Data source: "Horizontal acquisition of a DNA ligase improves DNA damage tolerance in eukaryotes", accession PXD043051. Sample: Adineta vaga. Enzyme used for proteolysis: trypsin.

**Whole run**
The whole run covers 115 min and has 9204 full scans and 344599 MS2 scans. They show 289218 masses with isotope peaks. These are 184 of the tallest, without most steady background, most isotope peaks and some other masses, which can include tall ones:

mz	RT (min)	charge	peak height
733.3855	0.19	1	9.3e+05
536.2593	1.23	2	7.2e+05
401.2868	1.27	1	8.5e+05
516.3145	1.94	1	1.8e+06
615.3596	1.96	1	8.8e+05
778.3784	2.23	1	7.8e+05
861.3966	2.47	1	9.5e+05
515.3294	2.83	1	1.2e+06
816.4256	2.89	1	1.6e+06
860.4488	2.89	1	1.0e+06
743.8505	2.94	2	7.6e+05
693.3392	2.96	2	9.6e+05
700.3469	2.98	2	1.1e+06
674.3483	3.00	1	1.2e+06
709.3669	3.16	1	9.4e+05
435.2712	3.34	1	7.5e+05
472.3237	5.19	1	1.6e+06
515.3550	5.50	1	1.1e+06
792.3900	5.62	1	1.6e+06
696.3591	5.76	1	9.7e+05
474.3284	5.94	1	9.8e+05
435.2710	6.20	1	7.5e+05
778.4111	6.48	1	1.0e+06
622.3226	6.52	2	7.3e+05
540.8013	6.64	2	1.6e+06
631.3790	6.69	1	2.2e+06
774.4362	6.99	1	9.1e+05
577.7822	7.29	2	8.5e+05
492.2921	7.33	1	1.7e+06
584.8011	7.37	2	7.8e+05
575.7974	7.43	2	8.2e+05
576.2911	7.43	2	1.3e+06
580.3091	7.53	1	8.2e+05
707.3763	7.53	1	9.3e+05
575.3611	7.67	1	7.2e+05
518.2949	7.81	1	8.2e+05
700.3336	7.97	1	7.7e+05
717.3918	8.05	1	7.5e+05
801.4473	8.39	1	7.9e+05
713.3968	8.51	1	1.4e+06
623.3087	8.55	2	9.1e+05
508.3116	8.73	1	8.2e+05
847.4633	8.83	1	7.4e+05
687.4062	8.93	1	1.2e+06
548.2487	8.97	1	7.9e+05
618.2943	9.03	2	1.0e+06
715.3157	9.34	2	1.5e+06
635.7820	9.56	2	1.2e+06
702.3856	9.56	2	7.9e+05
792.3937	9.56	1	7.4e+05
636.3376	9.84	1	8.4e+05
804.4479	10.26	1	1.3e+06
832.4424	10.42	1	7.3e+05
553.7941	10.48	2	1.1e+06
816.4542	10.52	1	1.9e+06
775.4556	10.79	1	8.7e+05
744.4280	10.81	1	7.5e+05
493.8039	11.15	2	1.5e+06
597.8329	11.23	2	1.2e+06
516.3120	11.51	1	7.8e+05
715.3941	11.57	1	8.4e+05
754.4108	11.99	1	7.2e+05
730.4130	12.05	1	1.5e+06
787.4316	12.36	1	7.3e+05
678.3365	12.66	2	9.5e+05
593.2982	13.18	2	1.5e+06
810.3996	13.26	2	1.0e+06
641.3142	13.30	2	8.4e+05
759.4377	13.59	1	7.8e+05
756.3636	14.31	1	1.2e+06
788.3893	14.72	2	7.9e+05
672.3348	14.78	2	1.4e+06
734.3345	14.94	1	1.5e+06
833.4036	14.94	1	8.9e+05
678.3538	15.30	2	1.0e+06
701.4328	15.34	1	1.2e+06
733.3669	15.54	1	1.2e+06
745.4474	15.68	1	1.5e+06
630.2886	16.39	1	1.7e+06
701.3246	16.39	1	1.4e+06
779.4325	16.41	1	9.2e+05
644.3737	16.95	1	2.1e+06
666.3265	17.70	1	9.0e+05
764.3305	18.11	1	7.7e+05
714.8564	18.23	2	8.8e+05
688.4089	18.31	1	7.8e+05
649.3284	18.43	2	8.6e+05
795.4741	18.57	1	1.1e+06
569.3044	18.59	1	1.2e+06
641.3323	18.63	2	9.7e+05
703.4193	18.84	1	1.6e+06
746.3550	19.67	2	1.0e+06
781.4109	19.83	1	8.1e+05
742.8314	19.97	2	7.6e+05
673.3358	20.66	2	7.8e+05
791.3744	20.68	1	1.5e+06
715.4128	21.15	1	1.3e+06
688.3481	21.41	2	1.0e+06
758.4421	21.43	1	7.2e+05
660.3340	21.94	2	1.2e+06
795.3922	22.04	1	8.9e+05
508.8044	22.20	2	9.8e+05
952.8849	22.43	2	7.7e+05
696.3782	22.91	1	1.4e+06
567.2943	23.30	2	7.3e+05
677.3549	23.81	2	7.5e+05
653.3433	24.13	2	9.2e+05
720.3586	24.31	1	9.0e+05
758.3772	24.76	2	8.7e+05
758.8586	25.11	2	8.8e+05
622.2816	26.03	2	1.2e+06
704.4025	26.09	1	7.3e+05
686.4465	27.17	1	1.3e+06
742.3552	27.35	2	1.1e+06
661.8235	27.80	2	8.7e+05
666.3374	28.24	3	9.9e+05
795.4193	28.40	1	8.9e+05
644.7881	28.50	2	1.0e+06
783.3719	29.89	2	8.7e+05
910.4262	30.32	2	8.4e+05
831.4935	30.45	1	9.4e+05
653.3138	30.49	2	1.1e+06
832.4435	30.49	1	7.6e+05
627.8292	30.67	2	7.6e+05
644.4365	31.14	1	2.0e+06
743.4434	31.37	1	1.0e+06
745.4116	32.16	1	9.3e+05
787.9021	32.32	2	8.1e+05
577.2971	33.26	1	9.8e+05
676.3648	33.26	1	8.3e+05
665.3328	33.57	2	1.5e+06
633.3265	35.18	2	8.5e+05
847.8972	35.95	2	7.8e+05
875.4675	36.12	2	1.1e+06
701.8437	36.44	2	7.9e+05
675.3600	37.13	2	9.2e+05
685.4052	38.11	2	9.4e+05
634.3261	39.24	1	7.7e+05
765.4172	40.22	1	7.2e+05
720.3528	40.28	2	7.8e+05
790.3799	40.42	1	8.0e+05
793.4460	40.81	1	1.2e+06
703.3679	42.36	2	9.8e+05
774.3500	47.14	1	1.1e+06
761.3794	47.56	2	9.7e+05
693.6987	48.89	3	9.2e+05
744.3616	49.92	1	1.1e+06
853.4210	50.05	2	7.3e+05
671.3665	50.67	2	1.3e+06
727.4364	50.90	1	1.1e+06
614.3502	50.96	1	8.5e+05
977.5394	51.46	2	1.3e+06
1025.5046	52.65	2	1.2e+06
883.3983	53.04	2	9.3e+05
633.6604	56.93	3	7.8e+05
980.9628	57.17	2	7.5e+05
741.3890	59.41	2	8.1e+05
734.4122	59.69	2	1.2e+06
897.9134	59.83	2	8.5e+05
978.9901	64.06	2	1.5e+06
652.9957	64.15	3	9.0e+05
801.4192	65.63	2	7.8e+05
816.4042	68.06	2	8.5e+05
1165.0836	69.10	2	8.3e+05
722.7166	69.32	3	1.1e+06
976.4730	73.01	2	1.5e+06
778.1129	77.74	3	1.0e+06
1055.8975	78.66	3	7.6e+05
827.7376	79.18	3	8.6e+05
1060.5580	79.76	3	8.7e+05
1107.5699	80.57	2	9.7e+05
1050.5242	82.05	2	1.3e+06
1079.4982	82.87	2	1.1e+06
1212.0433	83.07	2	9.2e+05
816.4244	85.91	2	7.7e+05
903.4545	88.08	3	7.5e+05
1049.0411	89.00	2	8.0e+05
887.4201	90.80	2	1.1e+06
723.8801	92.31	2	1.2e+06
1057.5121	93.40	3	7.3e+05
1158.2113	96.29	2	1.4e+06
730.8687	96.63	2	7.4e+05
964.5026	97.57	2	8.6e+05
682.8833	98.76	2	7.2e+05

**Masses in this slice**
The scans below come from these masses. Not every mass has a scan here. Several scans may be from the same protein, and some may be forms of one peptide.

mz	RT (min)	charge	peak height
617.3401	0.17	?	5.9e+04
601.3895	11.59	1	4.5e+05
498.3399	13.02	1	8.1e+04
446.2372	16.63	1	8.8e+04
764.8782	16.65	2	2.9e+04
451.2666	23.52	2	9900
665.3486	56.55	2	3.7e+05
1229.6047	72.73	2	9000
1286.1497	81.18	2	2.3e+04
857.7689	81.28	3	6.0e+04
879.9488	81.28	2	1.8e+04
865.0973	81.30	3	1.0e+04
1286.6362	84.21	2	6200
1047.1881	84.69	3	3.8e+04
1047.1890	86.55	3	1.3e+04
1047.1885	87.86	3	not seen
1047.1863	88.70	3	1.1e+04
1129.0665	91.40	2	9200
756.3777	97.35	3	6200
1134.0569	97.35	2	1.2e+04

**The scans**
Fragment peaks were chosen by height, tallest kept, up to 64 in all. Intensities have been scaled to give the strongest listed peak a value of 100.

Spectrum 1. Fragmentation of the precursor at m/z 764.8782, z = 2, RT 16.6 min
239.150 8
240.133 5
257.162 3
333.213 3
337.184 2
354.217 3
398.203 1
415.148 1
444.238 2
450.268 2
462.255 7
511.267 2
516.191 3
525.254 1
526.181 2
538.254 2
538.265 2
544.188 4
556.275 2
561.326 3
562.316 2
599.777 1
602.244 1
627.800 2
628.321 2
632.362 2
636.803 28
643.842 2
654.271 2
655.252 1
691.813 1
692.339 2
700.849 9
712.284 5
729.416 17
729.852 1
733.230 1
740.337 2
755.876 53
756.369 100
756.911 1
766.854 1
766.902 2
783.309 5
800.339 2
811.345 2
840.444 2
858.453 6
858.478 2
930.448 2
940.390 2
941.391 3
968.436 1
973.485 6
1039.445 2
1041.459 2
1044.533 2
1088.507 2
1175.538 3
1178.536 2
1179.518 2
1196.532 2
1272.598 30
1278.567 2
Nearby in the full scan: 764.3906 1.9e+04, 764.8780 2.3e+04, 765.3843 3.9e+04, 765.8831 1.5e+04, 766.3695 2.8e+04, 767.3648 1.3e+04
Peptide candidates:
#1 QKPSDDEPAVEVSK [99%]
From: cAMP-dependent protein kinase regulatory subunit (EDS130_LOCUS24150, A0A814UMN8, Adineta ricciae)
Matched peaks:
y3: 333.213
y4: 462.255
y5: 561.326
y6: 632.362
y7: 729.416
y8: 858.453
y9: 973.485
y10: 1088.507
y11: 1175.538
y12: 1272.598
y12^2+: 636.803
y13^2+: 700.849
b2: 257.162
b3: 354.217
b5: 556.275
b7: 800.339
b9: 968.436
b11: 1196.532
b13^2+: 691.813
y4-H2O: 444.238
y8-H2O: 840.444
y12-H2O^2+: 627.800
y13-NH3^2+: 692.339
b2-H2O: 239.150
b2-NH3: 240.133
b3-NH3: 337.184
b5-H2O: 538.265
b6-NH3: 654.271
b7-NH3: 783.309
b10-H2O^2+: 525.254
b11-H2O: 1178.536
b11-NH3: 1179.518
b12-NH3: 1278.567
prec-H2O^2+: 755.876
prec-NH3^2+: 756.369
int(PSDD): 415.148
int(PSDDE): 544.188

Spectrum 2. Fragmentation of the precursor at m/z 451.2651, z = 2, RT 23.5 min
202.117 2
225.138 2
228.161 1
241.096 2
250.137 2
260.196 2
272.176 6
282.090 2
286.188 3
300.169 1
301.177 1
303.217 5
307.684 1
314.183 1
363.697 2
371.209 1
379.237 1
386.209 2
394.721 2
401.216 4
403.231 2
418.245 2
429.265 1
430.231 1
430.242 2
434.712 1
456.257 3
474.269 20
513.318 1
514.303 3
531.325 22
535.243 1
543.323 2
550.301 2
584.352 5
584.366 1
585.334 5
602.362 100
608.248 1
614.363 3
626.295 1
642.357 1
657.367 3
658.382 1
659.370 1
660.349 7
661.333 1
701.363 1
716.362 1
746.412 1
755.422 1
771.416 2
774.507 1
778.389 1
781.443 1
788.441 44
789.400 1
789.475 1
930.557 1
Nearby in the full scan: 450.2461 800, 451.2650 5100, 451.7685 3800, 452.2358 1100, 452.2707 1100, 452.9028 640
Peptide candidates:
#1 LWAIDRK [95%]
From: cAMP-dependent protein kinase regulatory subunit (EDS130_LOCUS24150, A0A814UMN8, Adineta ricciae)
Matched peaks:
y2: 303.217
y3: 418.245
y4: 531.325
y5: 602.362
y6: 788.441
y6^2+: 394.721
b2: 300.169
b3: 371.209
b6: 755.422
y2-NH3: 286.188
y3-NH3: 401.216
y4-H2O: 513.318
y4-NH3: 514.303
y5-H2O: 584.352
y5-NH3: 585.334
y6-NH3: 771.416
y6-NH3^2+: 386.209
a2: 272.176
int(AIDR): 456.257

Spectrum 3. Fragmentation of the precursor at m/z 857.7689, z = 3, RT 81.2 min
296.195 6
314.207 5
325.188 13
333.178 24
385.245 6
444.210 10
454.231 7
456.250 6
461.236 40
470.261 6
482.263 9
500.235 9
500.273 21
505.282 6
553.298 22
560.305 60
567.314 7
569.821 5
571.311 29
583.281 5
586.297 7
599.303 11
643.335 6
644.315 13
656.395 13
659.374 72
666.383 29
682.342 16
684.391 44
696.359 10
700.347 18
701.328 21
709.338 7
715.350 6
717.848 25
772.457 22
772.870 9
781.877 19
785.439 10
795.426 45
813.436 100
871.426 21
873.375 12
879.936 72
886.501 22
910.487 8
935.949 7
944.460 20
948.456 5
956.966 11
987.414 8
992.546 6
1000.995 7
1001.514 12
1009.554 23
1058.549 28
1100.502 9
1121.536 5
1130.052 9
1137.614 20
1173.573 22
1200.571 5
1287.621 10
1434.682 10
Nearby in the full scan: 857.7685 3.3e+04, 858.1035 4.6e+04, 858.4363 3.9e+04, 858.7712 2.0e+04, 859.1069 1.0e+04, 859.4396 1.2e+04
Peptide candidates:
#1 LTVADALEPVQFNDGDNIVVQGEK [99%]
From: cAMP-dependent protein kinase regulatory subunit (EDS130_LOCUS24150, A0A814UMN8, Adineta ricciae)
Matched peaks:
y3: 333.178
y4: 461.236
y5: 560.305
y6: 659.374
y7: 772.457
y8: 886.501
y10: 1058.549
y11: 1173.573
y12: 1287.621
y12^2+: 644.315
y13: 1434.682
y13^2+: 717.848
y14^2+: 781.877
y16^2+: 879.936
y17^2+: 944.460
y18^2+: 1000.995
b3: 314.207
b4: 385.245
b5: 500.273
b6: 571.311
b7: 684.391
b8: 813.436
b9: 910.487
b10: 1009.554
b11: 1137.614
y4-NH3: 444.210
y13-NH3^2+: 709.338
y14-H2O^2+: 772.870
y16-NH3^2+: 871.426
y17-NH3^2+: 935.949
b3-H2O: 296.195
b5-H2O: 482.263
b6-H2O: 553.298
b7-H2O: 666.383
b8-H2O: 795.426
a7: 656.395
a8: 785.439
int(PVQ): 325.188
int(EPVQ): 454.231
int(PVQFN): 586.297
int(PVQFND): 701.328

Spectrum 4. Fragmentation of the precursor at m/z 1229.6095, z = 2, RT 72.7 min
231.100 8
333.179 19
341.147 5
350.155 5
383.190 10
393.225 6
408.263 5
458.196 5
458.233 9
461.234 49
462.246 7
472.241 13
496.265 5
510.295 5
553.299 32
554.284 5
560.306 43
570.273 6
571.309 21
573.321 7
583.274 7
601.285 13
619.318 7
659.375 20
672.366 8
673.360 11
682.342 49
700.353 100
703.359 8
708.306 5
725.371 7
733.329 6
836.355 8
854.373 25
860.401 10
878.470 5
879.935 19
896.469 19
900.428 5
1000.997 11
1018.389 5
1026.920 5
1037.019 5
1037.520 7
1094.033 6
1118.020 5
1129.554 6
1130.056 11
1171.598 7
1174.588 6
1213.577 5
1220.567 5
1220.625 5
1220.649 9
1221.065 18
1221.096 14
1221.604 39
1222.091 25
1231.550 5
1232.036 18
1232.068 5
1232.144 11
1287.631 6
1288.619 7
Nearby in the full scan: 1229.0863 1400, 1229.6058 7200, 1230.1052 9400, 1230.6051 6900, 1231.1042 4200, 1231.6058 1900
Against scan 3, the neutral mass is about 113.08 Da lighter. The peaks in common include scan 3's y3, y4, y5, y6, y12, y16^2+ and y18^2+. Moved by the same mass: scan 3's b6 to 458.233 (b5 here), b7 to 571.309 (b6 here), b8 to 700.353 (b7 here), b10 to 896.469 (b9 here).
Peptide candidates:
#1 TVADALEPVQFNDGDNIVVQGEK [99%]
From: cAMP-dependent protein kinase regulatory subunit (EDS130_LOCUS24150, A0A814UMN8, Adineta ricciae)
Matched peaks:
y3: 333.179
y4: 461.234
y5: 560.306
y6: 659.375
y12: 1287.631
y16^2+: 879.935
y18^2+: 1000.997
y20^2+: 1094.033
y21^2+: 1129.554
b5: 458.233
b6: 571.309
b7: 700.353
b9: 896.469
b11: 1171.598
b6-H2O: 553.299
b7-H2O: 682.342
b9-H2O: 878.470
prec-H2O^2+: 1220.625
prec-NH3^2+: 1221.096
y21^2+ M+1: 1130.056
prec-NH3^2+ M+1: 1221.604

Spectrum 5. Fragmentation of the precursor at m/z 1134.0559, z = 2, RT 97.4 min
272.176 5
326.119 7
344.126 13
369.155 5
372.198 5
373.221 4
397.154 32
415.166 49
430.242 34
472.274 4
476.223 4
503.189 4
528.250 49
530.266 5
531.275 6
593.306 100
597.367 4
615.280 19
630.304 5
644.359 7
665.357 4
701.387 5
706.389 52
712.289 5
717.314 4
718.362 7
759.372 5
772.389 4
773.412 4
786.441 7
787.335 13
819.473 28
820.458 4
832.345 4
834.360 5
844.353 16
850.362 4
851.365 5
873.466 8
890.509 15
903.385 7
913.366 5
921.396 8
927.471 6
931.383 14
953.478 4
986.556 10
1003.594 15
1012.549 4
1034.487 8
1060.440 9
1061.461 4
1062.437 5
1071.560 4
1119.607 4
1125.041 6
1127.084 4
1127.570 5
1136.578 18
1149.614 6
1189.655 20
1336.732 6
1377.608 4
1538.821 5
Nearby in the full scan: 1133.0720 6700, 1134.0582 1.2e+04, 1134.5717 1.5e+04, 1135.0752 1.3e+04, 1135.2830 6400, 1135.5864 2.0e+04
Peptide candidates:
#1 C(pyrocam)VTAISDGGSFGELALIYGTPR [70%]
#2 something unlisted [30%]
From: cAMP-dependent protein kinase regulatory subunit (EDS130_LOCUS24150, A0A814UMN8, Adineta ricciae), if the peptide is right
Matched peaks:
y2: 272.176
y3: 373.221
y4: 430.242
y5: 593.306
y6: 706.389
y7: 819.473
y8: 890.509
y9: 1003.594
y11: 1189.655
y12: 1336.732
b3: 344.126
b4: 415.166
b5: 528.250
b6: 615.280
b8: 787.335
b9: 844.353
b10: 931.383
b14: 1377.608
y9-NH3: 986.556
y19-H2O^2+: 953.478
b3-H2O: 326.119
b4-H2O: 397.154
b7-H2O: 712.289
b10-H2O: 913.366
b11-H2O: 1060.440
a10: 903.385
prec-H2O^2+: 1125.041

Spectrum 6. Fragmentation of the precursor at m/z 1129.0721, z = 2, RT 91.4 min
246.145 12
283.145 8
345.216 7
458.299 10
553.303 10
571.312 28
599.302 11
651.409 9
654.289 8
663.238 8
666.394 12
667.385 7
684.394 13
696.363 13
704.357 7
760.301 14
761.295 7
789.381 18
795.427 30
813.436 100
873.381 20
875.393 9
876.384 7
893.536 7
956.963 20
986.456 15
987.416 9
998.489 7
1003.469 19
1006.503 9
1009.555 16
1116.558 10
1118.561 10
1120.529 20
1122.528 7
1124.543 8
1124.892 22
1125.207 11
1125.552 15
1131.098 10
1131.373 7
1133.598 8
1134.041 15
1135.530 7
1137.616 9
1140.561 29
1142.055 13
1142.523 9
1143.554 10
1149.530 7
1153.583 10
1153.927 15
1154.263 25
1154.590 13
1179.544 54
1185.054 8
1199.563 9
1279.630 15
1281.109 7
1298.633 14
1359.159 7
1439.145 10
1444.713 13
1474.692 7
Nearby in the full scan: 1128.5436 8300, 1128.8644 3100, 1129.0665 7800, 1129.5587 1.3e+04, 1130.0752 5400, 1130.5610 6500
Compared with scan 3, this peptide measures about 314.16 Da lighter. Recurring here: scan 3's b6, b7, b8, b10 and b11. Moved by the same mass: scan 3's y5 to 246.145 (y2 here), y6 to 345.216 (y3 here), y7 to 458.299 (y4 here), y13 to 1120.529 (y10 here).
Peptide candidates:
#1 LTVADALEPVQFNDGDNIVVQ [90%]
From: cAMP-dependent protein kinase regulatory subunit (EDS130_LOCUS24150, A0A814UMN8, Adineta ricciae)
Matched peaks:
y2: 246.145
y3: 345.216
y4: 458.299
y10: 1120.529
y13: 1444.713
b6: 571.312
b7: 684.394
b8: 813.436
b10: 1009.555
b11: 1137.616
b6-H2O: 553.303
b8-H2O: 795.427

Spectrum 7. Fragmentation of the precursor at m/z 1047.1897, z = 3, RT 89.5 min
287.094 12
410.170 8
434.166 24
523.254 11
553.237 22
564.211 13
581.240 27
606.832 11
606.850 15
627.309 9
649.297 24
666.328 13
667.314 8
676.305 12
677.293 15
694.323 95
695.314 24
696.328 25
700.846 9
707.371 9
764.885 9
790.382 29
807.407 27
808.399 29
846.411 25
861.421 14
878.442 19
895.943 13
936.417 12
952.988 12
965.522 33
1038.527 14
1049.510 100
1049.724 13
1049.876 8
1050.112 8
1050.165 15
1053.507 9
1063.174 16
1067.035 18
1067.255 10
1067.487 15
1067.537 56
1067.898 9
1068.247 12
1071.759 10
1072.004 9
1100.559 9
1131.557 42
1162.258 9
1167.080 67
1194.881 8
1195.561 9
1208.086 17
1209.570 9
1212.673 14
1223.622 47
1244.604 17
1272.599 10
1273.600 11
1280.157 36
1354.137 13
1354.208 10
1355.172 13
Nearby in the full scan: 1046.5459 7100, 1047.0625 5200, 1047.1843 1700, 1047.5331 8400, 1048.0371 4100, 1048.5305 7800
Peptide candidates: unidentified

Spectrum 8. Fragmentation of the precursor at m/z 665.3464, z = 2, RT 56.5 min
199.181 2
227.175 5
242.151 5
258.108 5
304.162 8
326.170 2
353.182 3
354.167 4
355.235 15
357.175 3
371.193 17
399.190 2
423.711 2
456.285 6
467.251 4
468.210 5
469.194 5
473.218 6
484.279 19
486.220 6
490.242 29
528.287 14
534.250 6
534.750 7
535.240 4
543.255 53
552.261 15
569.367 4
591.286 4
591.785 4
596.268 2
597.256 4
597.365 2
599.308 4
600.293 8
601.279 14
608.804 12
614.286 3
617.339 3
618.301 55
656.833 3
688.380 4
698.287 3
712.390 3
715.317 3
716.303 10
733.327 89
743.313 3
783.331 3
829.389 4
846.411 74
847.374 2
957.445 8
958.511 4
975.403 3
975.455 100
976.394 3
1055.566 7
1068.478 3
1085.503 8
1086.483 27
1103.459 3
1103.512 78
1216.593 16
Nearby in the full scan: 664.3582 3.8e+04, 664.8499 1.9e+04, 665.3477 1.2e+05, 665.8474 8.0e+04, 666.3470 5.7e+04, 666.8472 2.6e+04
Peptide candidates:
#1 ILQELDQWER [99%]
From: cAMP-dependent protein kinase regulatory subunit (EDS130_LOCUS24150, A0A814UMN8, Adineta ricciae)
Matched peaks:
y2: 304.162
y3: 490.242
y4: 618.301
y5: 733.327
y6: 846.411
y6^2+: 423.711
y7: 975.455
y8: 1103.512
y8^2+: 552.261
y9: 1216.593
y9^2+: 608.804
b2: 227.175
b3: 355.235
b4: 484.279
b5: 597.365
b6: 712.390
y3-NH3: 473.218
y4-H2O: 600.293
y4-NH3: 601.279
y5-H2O: 715.317
y5-NH3: 716.303
y6-NH3: 829.389
y7-H2O: 957.445
y8-H2O: 1085.503
y8-NH3: 1086.483
y8-H2O^2+: 543.255
b4-NH3: 467.251
a2: 199.181
a4: 456.285
a5: 569.367
prec-NH3^2+: 656.833
int(LQ): 242.151
int(QE): 258.108
int(LQE-H2O): 353.182
int(LDQ): 357.175
int(LQE): 371.193
int(QELD): 486.220

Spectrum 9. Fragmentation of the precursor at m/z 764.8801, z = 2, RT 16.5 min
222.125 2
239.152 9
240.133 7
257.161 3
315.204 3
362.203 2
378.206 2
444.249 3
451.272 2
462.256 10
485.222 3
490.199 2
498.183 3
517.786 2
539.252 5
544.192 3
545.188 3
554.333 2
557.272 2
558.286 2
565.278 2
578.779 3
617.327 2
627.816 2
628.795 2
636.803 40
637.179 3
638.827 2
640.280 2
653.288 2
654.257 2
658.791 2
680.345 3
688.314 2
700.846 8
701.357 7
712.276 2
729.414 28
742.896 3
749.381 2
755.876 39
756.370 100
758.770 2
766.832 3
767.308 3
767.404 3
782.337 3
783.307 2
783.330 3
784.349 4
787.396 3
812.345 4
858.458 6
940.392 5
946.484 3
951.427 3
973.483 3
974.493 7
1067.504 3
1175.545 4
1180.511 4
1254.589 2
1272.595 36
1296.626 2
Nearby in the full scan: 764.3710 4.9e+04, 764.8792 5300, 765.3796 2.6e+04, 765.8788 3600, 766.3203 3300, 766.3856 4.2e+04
Same precursor as scan 1 and at about the same time. Shared peaks include that scan's y4, y7, y8, y9, y11, y12, y12^2+ and y13^2+.
Peptide candidates:
#1 QKPSDDEPAVEVSK [99%]
From: cAMP-dependent protein kinase regulatory subunit (EDS130_LOCUS24150, A0A814UMN8, Adineta ricciae)
Matched peaks:
y4: 462.256
y7: 729.414
y8: 858.458
y9: 973.483
y11: 1175.545
y12: 1272.595
y12^2+: 636.803
y13^2+: 700.846
b2: 257.161
b10: 1067.504
y3-H2O: 315.204
y4-H2O: 444.249
y12-H2O: 1254.589
b2-H2O: 239.152
b2-NH3: 240.133
b5-NH3: 539.252
b6-H2O: 653.288
b7-H2O: 782.337
prec-H2O^2+: 755.876
prec-NH3^2+: 756.370
int(PSDDE): 544.192

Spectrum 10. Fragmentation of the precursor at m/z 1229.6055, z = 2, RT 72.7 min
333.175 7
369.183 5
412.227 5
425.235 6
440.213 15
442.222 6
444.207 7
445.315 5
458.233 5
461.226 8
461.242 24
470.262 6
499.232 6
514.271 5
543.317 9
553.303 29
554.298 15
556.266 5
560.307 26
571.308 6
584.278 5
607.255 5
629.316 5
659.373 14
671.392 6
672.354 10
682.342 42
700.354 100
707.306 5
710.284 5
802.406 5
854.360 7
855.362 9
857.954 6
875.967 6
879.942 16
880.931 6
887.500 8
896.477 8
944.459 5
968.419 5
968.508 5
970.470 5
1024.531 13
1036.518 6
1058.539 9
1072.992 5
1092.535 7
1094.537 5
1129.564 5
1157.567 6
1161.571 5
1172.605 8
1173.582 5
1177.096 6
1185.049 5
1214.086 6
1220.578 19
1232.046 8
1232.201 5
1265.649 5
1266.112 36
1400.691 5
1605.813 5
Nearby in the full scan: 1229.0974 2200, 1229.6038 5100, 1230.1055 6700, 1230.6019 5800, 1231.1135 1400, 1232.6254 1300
The same precursor as scan 4 and at about the same time. The peaks in common include scan 4's b7, b9, y3, y4, y5, y6, y16^2+ and y21^2+.
Peptide candidates:
#1 TVADALEPVQFNDGDNIVVQGEK [99%]
From: cAMP-dependent protein kinase regulatory subunit (EDS130_LOCUS24150, A0A814UMN8, Adineta ricciae)
Matched peaks:
y3: 333.175
y4: 461.242
y5: 560.307
y6: 659.373
y10: 1058.539
y11: 1173.582
y16^2+: 879.942
y17^2+: 944.459
y19^2+: 1036.518
y21^2+: 1129.564
b5: 458.233
b6: 571.308
b7: 700.354
b9: 896.477
b10: 1024.531
b13: 1400.691
y4-NH3: 444.207
b4-H2O: 369.183
b5-H2O: 440.213
b6-H2O: 553.303
b7-H2O: 682.342
a6: 543.317

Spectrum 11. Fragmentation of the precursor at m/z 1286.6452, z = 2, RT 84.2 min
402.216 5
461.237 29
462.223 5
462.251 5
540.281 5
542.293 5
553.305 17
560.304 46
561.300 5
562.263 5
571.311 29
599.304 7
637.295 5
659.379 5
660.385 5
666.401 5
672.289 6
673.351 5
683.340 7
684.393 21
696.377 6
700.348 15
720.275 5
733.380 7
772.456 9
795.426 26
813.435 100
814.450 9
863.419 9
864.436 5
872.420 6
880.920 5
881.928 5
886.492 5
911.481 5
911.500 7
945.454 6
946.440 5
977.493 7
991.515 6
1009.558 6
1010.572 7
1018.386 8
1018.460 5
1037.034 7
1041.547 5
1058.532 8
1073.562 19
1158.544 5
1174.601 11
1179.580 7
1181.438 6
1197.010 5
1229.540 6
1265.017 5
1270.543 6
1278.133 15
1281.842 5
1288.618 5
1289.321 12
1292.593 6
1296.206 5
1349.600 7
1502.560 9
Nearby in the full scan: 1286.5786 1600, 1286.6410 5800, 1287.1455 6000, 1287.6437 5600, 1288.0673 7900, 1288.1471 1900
Compared with scan 3, this peptide measures about 0.99 Da heavier. Shared peaks include scan 3's b8, b10, y4, y5, y6, y7, y8 and y10. Shifted by that mass: scan 3's y12 to 1288.618.
Peptide candidates:
#1 LTVADALEPVQFN(deam)DGDNIVVQGEK [75%]
#2 LTVADALEPVQ(deam)FNDGDNIVVQGEK [10%]
Too few site-determining ions to place the modification firmly.
From: cAMP-dependent protein kinase regulatory subunit (EDS130_LOCUS24150, A0A814UMN8, Adineta ricciae)
Matched peaks, taking the likeliest candidate:
y4: 461.237
y5: 560.304
y6: 659.379
y7: 772.456
y8: 886.492
y10: 1058.532
y12: 1288.618
y22^2+: 1179.580
b6: 571.311
b7: 684.393
b8: 813.435
b10: 1009.558
y5-H2O: 542.293
b6-H2O: 553.305
b8-H2O: 795.426
prec-NH3^2+: 1278.133

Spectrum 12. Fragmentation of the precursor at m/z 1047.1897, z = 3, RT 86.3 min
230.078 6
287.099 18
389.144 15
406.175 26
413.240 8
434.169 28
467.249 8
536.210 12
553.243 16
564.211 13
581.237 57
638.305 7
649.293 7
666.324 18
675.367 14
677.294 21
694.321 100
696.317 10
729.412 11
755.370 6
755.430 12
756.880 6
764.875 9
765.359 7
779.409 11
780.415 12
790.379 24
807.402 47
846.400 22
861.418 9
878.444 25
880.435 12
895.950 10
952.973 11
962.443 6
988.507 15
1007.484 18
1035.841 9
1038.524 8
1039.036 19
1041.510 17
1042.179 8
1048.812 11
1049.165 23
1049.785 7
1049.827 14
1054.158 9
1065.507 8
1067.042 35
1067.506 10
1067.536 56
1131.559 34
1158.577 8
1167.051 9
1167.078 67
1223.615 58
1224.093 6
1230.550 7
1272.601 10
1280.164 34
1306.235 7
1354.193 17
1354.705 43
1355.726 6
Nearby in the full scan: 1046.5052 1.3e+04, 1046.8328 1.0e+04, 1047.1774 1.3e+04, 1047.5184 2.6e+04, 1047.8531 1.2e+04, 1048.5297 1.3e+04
Peptide candidates: no peptide assigned

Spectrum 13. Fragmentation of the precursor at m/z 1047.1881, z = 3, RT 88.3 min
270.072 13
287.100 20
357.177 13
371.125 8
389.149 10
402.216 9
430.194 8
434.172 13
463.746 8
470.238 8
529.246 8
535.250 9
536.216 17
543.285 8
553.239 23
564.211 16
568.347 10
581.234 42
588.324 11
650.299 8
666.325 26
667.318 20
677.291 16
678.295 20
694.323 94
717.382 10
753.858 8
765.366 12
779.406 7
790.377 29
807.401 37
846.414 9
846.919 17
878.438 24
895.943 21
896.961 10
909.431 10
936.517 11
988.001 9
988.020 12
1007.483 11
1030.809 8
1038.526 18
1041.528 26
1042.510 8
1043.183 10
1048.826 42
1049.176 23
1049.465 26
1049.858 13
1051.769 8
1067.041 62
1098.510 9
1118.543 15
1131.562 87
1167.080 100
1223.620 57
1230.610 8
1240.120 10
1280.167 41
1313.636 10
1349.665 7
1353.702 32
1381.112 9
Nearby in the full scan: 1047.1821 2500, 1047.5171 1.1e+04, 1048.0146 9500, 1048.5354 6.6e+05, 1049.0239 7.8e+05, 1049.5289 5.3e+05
Peptide candidates: no reliable match

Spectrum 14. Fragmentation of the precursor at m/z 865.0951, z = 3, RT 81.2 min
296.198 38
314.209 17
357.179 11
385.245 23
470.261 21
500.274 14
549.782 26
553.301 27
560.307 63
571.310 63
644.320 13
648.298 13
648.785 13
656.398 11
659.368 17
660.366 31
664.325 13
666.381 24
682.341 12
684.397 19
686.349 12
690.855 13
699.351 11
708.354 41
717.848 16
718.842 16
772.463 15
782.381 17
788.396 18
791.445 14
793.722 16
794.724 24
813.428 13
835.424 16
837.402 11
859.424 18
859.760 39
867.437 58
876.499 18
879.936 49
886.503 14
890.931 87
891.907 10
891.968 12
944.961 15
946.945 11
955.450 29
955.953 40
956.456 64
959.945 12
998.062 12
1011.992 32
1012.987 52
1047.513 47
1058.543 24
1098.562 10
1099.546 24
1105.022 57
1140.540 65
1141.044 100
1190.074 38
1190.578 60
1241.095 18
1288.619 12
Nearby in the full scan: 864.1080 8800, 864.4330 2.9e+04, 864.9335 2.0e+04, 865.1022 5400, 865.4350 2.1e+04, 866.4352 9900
Compared with scan 3, the neutral mass is about 21.98 Da heavier. Shared peaks include scan 3's y5, y6, y7, y8, y10, y12^2+, y13^2+ and y16^2+. Moved by the same mass, divided by the ion's charge: that scan's b8 to 835.424, y17^2+ to 955.450, y18^2+ to 1011.992.
Peptide candidates:
#1 LTVADALEPVQFNDGDNIVVQGEK plus a sodium ion in place of a proton (+21.982 Da), site not determined [90%]
From: cAMP-dependent protein kinase regulatory subunit (EDS130_LOCUS24150, A0A814UMN8, Adineta ricciae)
Matched peaks:
y5: 560.307
y6: 659.368
y7: 772.463
y8: 886.503
y10: 1058.543
y12^2+: 644.320
y13^2+: 717.848
y16^2+: 879.936
y17^2+: 955.450
y18^2+: 1011.992
y19^2+: 1047.513
y20^2+: 1105.022
y21^2+: 1140.540
y22^2+: 1190.074
y22^3+: 793.722
b3: 314.209
b4: 385.245
b5: 500.274
b6: 571.310
b7: 684.397
b8: 835.424
y17-NH3^2+: 946.945
b3-H2O: 296.198
b6-H2O: 553.301
b7-H2O: 666.381
a7: 656.398
prec-NH3^3+: 859.424
int(VADA): 357.179
prec-NH3^3+ M+1: 859.760
y17^2+ M+1: 955.953
y17^2+ M+2: 956.456
y21^2+ M+1: 1141.044
y22^2+ M+1: 1190.578

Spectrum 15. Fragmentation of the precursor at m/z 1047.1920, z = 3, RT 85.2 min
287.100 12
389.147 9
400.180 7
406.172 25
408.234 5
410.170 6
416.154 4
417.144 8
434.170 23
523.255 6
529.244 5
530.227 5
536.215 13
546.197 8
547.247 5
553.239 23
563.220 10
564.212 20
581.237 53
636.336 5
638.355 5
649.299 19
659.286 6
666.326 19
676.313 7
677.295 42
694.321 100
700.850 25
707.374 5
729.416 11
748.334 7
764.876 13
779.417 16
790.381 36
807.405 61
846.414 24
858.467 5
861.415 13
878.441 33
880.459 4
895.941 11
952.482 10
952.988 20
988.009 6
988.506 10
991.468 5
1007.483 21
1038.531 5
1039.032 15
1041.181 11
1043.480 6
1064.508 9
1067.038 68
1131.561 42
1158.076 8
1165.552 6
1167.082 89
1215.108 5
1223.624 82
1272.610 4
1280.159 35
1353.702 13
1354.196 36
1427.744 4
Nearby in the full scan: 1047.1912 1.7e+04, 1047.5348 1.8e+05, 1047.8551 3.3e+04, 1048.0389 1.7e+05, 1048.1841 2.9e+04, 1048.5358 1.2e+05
Peptide candidates: unassigned

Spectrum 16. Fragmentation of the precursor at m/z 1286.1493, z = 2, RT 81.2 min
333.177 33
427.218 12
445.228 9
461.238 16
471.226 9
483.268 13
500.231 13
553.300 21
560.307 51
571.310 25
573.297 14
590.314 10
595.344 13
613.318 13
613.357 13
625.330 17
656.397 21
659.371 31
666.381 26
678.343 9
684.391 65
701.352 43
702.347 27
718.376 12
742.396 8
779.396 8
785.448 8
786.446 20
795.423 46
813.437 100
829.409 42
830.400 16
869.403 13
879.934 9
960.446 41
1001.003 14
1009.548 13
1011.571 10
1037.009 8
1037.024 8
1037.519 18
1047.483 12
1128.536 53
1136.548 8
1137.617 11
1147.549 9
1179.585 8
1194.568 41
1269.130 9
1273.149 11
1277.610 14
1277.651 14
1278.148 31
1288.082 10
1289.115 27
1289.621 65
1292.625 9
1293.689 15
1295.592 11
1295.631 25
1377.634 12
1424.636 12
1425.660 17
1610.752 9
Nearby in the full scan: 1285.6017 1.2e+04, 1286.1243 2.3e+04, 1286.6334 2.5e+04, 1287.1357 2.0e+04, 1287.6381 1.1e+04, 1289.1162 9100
The same neutral mass as scan 3, at another charge and at about the same time. Recurring here: scan 3's b10, b11, y3, y4, y5, y6, y16^2+ and y18^2+.
Peptide candidates:
#1 LTVADALEPVQFNDGDNIVVQGEK [90%]
From: cAMP-dependent protein kinase regulatory subunit (EDS130_LOCUS24150, A0A814UMN8, Adineta ricciae)
Matched peaks:
y3: 333.177
y4: 461.238
y5: 560.307
y6: 659.371
y16^2+: 879.934
y18^2+: 1001.003
b6: 571.310
b7: 684.391
b8: 813.437
b10: 1009.548
b11: 1137.617
b6-H2O: 553.300
b7-H2O: 666.381
b8-H2O: 795.423
a7: 656.397
prec-NH3^2+: 1277.651
prec-NH3^2+ M+1: 1278.148

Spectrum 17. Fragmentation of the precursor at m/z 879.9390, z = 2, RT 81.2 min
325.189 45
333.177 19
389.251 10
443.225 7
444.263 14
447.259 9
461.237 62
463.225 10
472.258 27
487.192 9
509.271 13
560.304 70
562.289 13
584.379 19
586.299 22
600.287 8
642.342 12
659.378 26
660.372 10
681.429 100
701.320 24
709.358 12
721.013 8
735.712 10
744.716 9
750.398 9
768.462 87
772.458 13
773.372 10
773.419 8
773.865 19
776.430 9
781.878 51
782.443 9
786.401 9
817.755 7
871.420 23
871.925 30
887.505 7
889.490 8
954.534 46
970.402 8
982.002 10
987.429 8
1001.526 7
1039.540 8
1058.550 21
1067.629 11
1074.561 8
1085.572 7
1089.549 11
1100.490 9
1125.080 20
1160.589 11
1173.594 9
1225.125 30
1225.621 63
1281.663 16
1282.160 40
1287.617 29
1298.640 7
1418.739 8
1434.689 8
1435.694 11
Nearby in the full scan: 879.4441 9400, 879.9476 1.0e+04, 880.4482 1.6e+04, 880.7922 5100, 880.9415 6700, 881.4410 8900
Compared with scan 10, the neutral mass is about 699.33 Da lighter. Shared peaks include scan 10's y3, y4, y5, y6 and y10.
Peptide candidates:
#1 PVQFNDGDNIVVQGEK [99%]
From: cAMP-dependent protein kinase regulatory subunit (EDS130_LOCUS24150, A0A814UMN8, Adineta ricciae)
Matched peaks:
y3: 333.177
y4: 461.237
y5: 560.304
y6: 659.378
y7: 772.458
y9: 1001.526
y10: 1058.550
y12: 1287.617
y13: 1434.689
y14^2+: 781.878
b3: 325.189
b4: 472.258
b5: 586.299
b6: 701.320
b9: 987.429
b10: 1100.490
b12: 1298.640
y4-H2O: 443.225
y6-NH3: 642.342
y14-NH3^2+: 773.372
b9-NH3: 970.402
a4: 444.263
prec-NH3^2+: 871.420
prec-NH3^2+ M+1: 871.925
y13 M+1: 1435.694

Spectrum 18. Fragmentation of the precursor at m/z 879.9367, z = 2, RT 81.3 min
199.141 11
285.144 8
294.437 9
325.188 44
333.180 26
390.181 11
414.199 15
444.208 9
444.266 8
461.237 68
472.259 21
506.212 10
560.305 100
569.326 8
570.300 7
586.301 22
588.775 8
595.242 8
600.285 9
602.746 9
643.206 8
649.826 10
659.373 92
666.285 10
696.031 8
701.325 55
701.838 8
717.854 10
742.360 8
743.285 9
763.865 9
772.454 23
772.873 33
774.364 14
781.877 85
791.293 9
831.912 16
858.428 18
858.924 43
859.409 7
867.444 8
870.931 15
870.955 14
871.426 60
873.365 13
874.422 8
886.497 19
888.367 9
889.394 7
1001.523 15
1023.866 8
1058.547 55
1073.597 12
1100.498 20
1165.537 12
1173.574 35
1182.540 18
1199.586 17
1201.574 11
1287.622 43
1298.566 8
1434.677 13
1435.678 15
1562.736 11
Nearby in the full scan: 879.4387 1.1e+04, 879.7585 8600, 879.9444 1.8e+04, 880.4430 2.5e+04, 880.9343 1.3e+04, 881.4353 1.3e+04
The same precursor as scan 17 and at about the same time. Shared peaks include scan 17's y5, y6, y7, y9, y10, y12, y13 and y14^2+.
Peptide candidates:
#1 PVQFNDGDNIVVQGEK [99%]
From: cAMP-dependent protein kinase regulatory subunit (EDS130_LOCUS24150, A0A814UMN8, Adineta ricciae)
Matched peaks:
y3: 333.180
y4: 461.237
y5: 560.305
y6: 659.373
y7: 772.454
y8: 886.497
y9: 1001.523
y10: 1058.547
y11: 1173.574
y12: 1287.622
y13: 1434.677
y13^2+: 717.854
y14: 1562.736
y14^2+: 781.877
b3: 325.188
b4: 472.259
b5: 586.301
b6: 701.325
b8: 873.365
b10: 1100.498
b11: 1199.586
y4-NH3: 444.208
y14-H2O^2+: 772.873
b11-NH3: 1182.540
prec-H2O^2+: 870.931
prec-NH3^2+: 871.426
int(VQGE): 414.199
y13 M+1: 1435.678

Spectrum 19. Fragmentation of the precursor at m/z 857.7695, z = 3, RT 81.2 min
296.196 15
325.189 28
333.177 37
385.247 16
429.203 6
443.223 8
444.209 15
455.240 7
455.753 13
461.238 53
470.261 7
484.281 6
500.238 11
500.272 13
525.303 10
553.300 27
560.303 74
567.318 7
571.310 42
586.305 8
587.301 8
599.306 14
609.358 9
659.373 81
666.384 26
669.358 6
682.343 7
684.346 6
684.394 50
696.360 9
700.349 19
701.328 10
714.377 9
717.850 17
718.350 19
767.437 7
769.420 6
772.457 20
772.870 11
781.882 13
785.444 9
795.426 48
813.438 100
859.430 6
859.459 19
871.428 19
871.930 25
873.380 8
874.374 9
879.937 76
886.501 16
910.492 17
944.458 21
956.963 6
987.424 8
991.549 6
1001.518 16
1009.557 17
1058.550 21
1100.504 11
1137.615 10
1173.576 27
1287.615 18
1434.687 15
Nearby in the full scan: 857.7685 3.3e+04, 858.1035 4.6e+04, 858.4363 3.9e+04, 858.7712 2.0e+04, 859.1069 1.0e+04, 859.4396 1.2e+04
Same precursor as scan 3 and at about the same time. Recurring here: scan 3's y10, y11, y12, y13, y13^2+, y14^2+, y16^2+ and y17^2+.
Peptide candidates:
#1 LTVADALEPVQFNDGDNIVVQGEK [99%]
From: cAMP-dependent protein kinase regulatory subunit (EDS130_LOCUS24150, A0A814UMN8, Adineta ricciae)
Matched peaks:
y3: 333.177
y4: 461.238
y5: 560.303
y6: 659.373
y7: 772.457
y8: 886.501
y10: 1058.550
y11: 1173.576
y12: 1287.615
y13: 1434.687
y13^2+: 717.850
y14^2+: 781.882
y16^2+: 879.937
y17^2+: 944.458
b4: 385.247
b5: 500.272
b6: 571.310
b7: 684.394
b8: 813.438
b9: 910.492
b10: 1009.557
b11: 1137.615
y4-H2O: 443.223
y4-NH3: 444.209
y14-H2O^2+: 772.870
y16-NH3^2+: 871.428
b3-H2O: 296.196
b6-H2O: 553.300
b7-H2O: 666.384
b8-H2O: 795.426
b10-H2O: 991.549
a8: 785.444
int(PVQ): 325.189
int(PVQFND): 701.328
y13^2+ M+1: 718.350
y16-NH3^2+ M+1: 871.930

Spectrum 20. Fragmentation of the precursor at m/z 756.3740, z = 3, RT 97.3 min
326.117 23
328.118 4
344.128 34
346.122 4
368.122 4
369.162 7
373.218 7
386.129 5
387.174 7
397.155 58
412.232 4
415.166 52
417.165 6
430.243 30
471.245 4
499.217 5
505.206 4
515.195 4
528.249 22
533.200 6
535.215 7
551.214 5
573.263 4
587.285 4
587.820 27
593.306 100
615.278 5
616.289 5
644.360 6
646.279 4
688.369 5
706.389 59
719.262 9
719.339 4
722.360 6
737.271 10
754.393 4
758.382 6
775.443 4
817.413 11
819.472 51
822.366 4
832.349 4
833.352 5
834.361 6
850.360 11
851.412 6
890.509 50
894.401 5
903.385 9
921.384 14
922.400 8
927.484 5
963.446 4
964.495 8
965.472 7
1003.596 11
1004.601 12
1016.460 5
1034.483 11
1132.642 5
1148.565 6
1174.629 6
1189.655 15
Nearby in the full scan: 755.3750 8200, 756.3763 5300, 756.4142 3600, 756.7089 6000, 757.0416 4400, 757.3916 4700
Peptide candidates:
#1 C(pyrocam)VTAISDGGSFGELALIYGTPR [70%]
#2 something unlisted [30%]
From: cAMP-dependent protein kinase regulatory subunit (EDS130_LOCUS24150, A0A814UMN8, Adineta ricciae), if the peptide is right
Matched peaks:
y3: 373.218
y4: 430.243
y5: 593.306
y6: 706.389
y7: 819.472
y8: 890.509
y9: 1003.596
y10: 1132.642
y11: 1189.655
b3: 344.128
b4: 415.166
b5: 528.249
b6: 615.278
y4-H2O: 412.232
y6-H2O: 688.369
b3-H2O: 326.117
b4-H2O: 397.155
a6: 587.285
y9 M+1: 1004.601

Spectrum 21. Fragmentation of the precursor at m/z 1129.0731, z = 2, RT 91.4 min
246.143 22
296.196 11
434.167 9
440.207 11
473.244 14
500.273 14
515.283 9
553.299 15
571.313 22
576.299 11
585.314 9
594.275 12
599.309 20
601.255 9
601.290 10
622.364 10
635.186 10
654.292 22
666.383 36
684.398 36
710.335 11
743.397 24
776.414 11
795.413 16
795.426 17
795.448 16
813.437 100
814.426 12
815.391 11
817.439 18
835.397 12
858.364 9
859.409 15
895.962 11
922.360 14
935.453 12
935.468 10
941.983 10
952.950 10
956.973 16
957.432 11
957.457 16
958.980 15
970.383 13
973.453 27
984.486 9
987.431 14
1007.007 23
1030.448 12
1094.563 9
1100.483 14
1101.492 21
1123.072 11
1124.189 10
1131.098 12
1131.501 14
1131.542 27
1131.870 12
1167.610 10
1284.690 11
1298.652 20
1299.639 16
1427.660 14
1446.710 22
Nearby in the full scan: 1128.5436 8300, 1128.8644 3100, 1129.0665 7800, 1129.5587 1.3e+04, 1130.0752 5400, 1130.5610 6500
Same precursor as scan 6 and at about the same time. Shared peaks include that scan's b6, b7, b8 and y2.
Peptide candidates:
#1 LTVADALEPVQFNDGDNIVVQ [90%]
From: cAMP-dependent protein kinase regulatory subunit (EDS130_LOCUS24150, A0A814UMN8, Adineta ricciae)
Matched peaks:
y2: 246.143
y8: 859.409
y9: 973.453
b5: 500.273
b6: 571.313
b7: 684.398
b8: 813.437
b12: 1284.690
y13-NH3: 1427.660
b3-H2O: 296.196
b6-H2O: 553.299
b7-H2O: 666.383
b8-H2O: 795.426
int(FNDG): 434.167

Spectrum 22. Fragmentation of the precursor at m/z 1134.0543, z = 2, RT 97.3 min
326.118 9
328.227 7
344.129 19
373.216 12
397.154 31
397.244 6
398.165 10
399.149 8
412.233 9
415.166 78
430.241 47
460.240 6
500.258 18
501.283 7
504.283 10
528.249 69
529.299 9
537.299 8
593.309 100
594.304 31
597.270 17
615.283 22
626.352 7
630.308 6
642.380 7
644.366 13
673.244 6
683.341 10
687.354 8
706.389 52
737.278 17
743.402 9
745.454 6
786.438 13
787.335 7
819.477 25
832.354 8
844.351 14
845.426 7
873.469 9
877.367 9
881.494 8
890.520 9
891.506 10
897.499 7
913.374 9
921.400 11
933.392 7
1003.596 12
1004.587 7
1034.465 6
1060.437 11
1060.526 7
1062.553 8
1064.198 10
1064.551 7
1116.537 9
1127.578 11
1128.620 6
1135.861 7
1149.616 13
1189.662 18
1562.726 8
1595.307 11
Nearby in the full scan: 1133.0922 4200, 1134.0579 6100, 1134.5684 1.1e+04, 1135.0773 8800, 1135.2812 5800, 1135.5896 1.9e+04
Peptide candidates:
#1 C(pyrocam)VTAISDGGSFGELALIYGTPR [85%]
#2 something unlisted [15%]
From: cAMP-dependent protein kinase regulatory subunit (EDS130_LOCUS24150, A0A814UMN8, Adineta ricciae)
Matched peaks:
y3: 373.216
y4: 430.241
y5: 593.309
y6: 706.389
y7: 819.477
y8: 890.520
y9: 1003.596
y11: 1189.662
y21^2+: 1062.553
b3: 344.129
b4: 415.166
b5: 528.249
b6: 615.283
b8: 787.335
b9: 844.351
y4-H2O: 412.233
b3-H2O: 326.118
b4-H2O: 397.154
b6-H2O: 597.270
b10-H2O: 913.374
b11-H2O: 1060.437
a5: 500.258

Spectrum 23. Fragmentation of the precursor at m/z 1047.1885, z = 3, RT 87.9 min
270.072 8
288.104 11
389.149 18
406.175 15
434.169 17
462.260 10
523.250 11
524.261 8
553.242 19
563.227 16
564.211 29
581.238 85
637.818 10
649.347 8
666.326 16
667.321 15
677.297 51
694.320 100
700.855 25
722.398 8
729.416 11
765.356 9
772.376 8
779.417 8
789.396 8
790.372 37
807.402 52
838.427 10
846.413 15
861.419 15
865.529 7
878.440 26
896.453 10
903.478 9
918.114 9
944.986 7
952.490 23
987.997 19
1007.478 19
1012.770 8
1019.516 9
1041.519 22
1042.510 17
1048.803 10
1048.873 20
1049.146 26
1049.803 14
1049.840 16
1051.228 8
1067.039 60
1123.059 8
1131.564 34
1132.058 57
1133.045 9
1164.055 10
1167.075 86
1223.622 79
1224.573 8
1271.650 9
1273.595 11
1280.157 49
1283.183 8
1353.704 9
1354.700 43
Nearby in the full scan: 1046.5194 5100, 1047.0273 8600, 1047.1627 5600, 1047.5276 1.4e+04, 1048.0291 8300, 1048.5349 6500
Peptide candidates: unknown

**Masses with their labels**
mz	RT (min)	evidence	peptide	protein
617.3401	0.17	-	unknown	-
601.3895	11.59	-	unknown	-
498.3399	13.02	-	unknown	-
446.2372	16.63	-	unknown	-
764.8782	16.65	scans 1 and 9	QKPSDDEPAVEVSK	cAMP-dependent protein kinase regulatory subunit (A0A814UMN8)
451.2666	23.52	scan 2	LWAIDRK	cAMP-dependent protein kinase regulatory subunit (A0A814UMN8)
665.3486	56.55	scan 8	ILQELDQWER	cAMP-dependent protein kinase regulatory subunit (A0A814UMN8)
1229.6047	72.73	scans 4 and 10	TVADALEPVQFNDGDNIVVQGEK	cAMP-dependent protein kinase regulatory subunit (A0A814UMN8)
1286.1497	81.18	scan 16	LTVADALEPVQFNDGDNIVVQGEK	cAMP-dependent protein kinase regulatory subunit (A0A814UMN8)
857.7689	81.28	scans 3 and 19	LTVADALEPVQFNDGDNIVVQGEK	cAMP-dependent protein kinase regulatory subunit (A0A814UMN8)
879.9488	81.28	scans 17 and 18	PVQFNDGDNIVVQGEK	cAMP-dependent protein kinase regulatory subunit (A0A814UMN8)
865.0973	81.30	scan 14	LTVADALEPVQFNDGDNIVVQGEK, carrying a sodium ion in place of a proton (+21.982 Da) at an undetermined site	cAMP-dependent protein kinase regulatory subunit (A0A814UMN8)
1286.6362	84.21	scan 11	LTVADALEPVQFN(deam)DGDNIVVQGEK (site uncertain)	cAMP-dependent protein kinase regulatory subunit (A0A814UMN8)
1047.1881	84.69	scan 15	unknown	-
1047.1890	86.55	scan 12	unknown	-
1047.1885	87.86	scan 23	unknown	-
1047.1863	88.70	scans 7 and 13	unknown	-
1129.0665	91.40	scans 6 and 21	LTVADALEPVQFNDGDNIVVQ	cAMP-dependent protein kinase regulatory subunit (A0A814UMN8)
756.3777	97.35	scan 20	C(pyrocam)VTAISDGGSFGELALIYGTPR (uncertain)	cAMP-dependent protein kinase regulatory subunit (A0A814UMN8), if the peptide is right
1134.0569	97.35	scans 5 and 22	C(pyrocam)VTAISDGGSFGELALIYGTPR	cAMP-dependent protein kinase regulatory subunit (A0A814UMN8)

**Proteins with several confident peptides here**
- Scans 1, 2, 3, 4, 6, 8, 9, 10, 11, 14, 16, 17, 18, 19, 21 and 22: 8 peptides of cAMP-dependent protein kinase regulatory subunit (EDS130_LOCUS24150, A0A814UMN8, Adineta ricciae). These scans cover residues 220-241, 253-259, 285-318 and 334-347 of its 411 residues. Scans 5 and 20 may belong here too.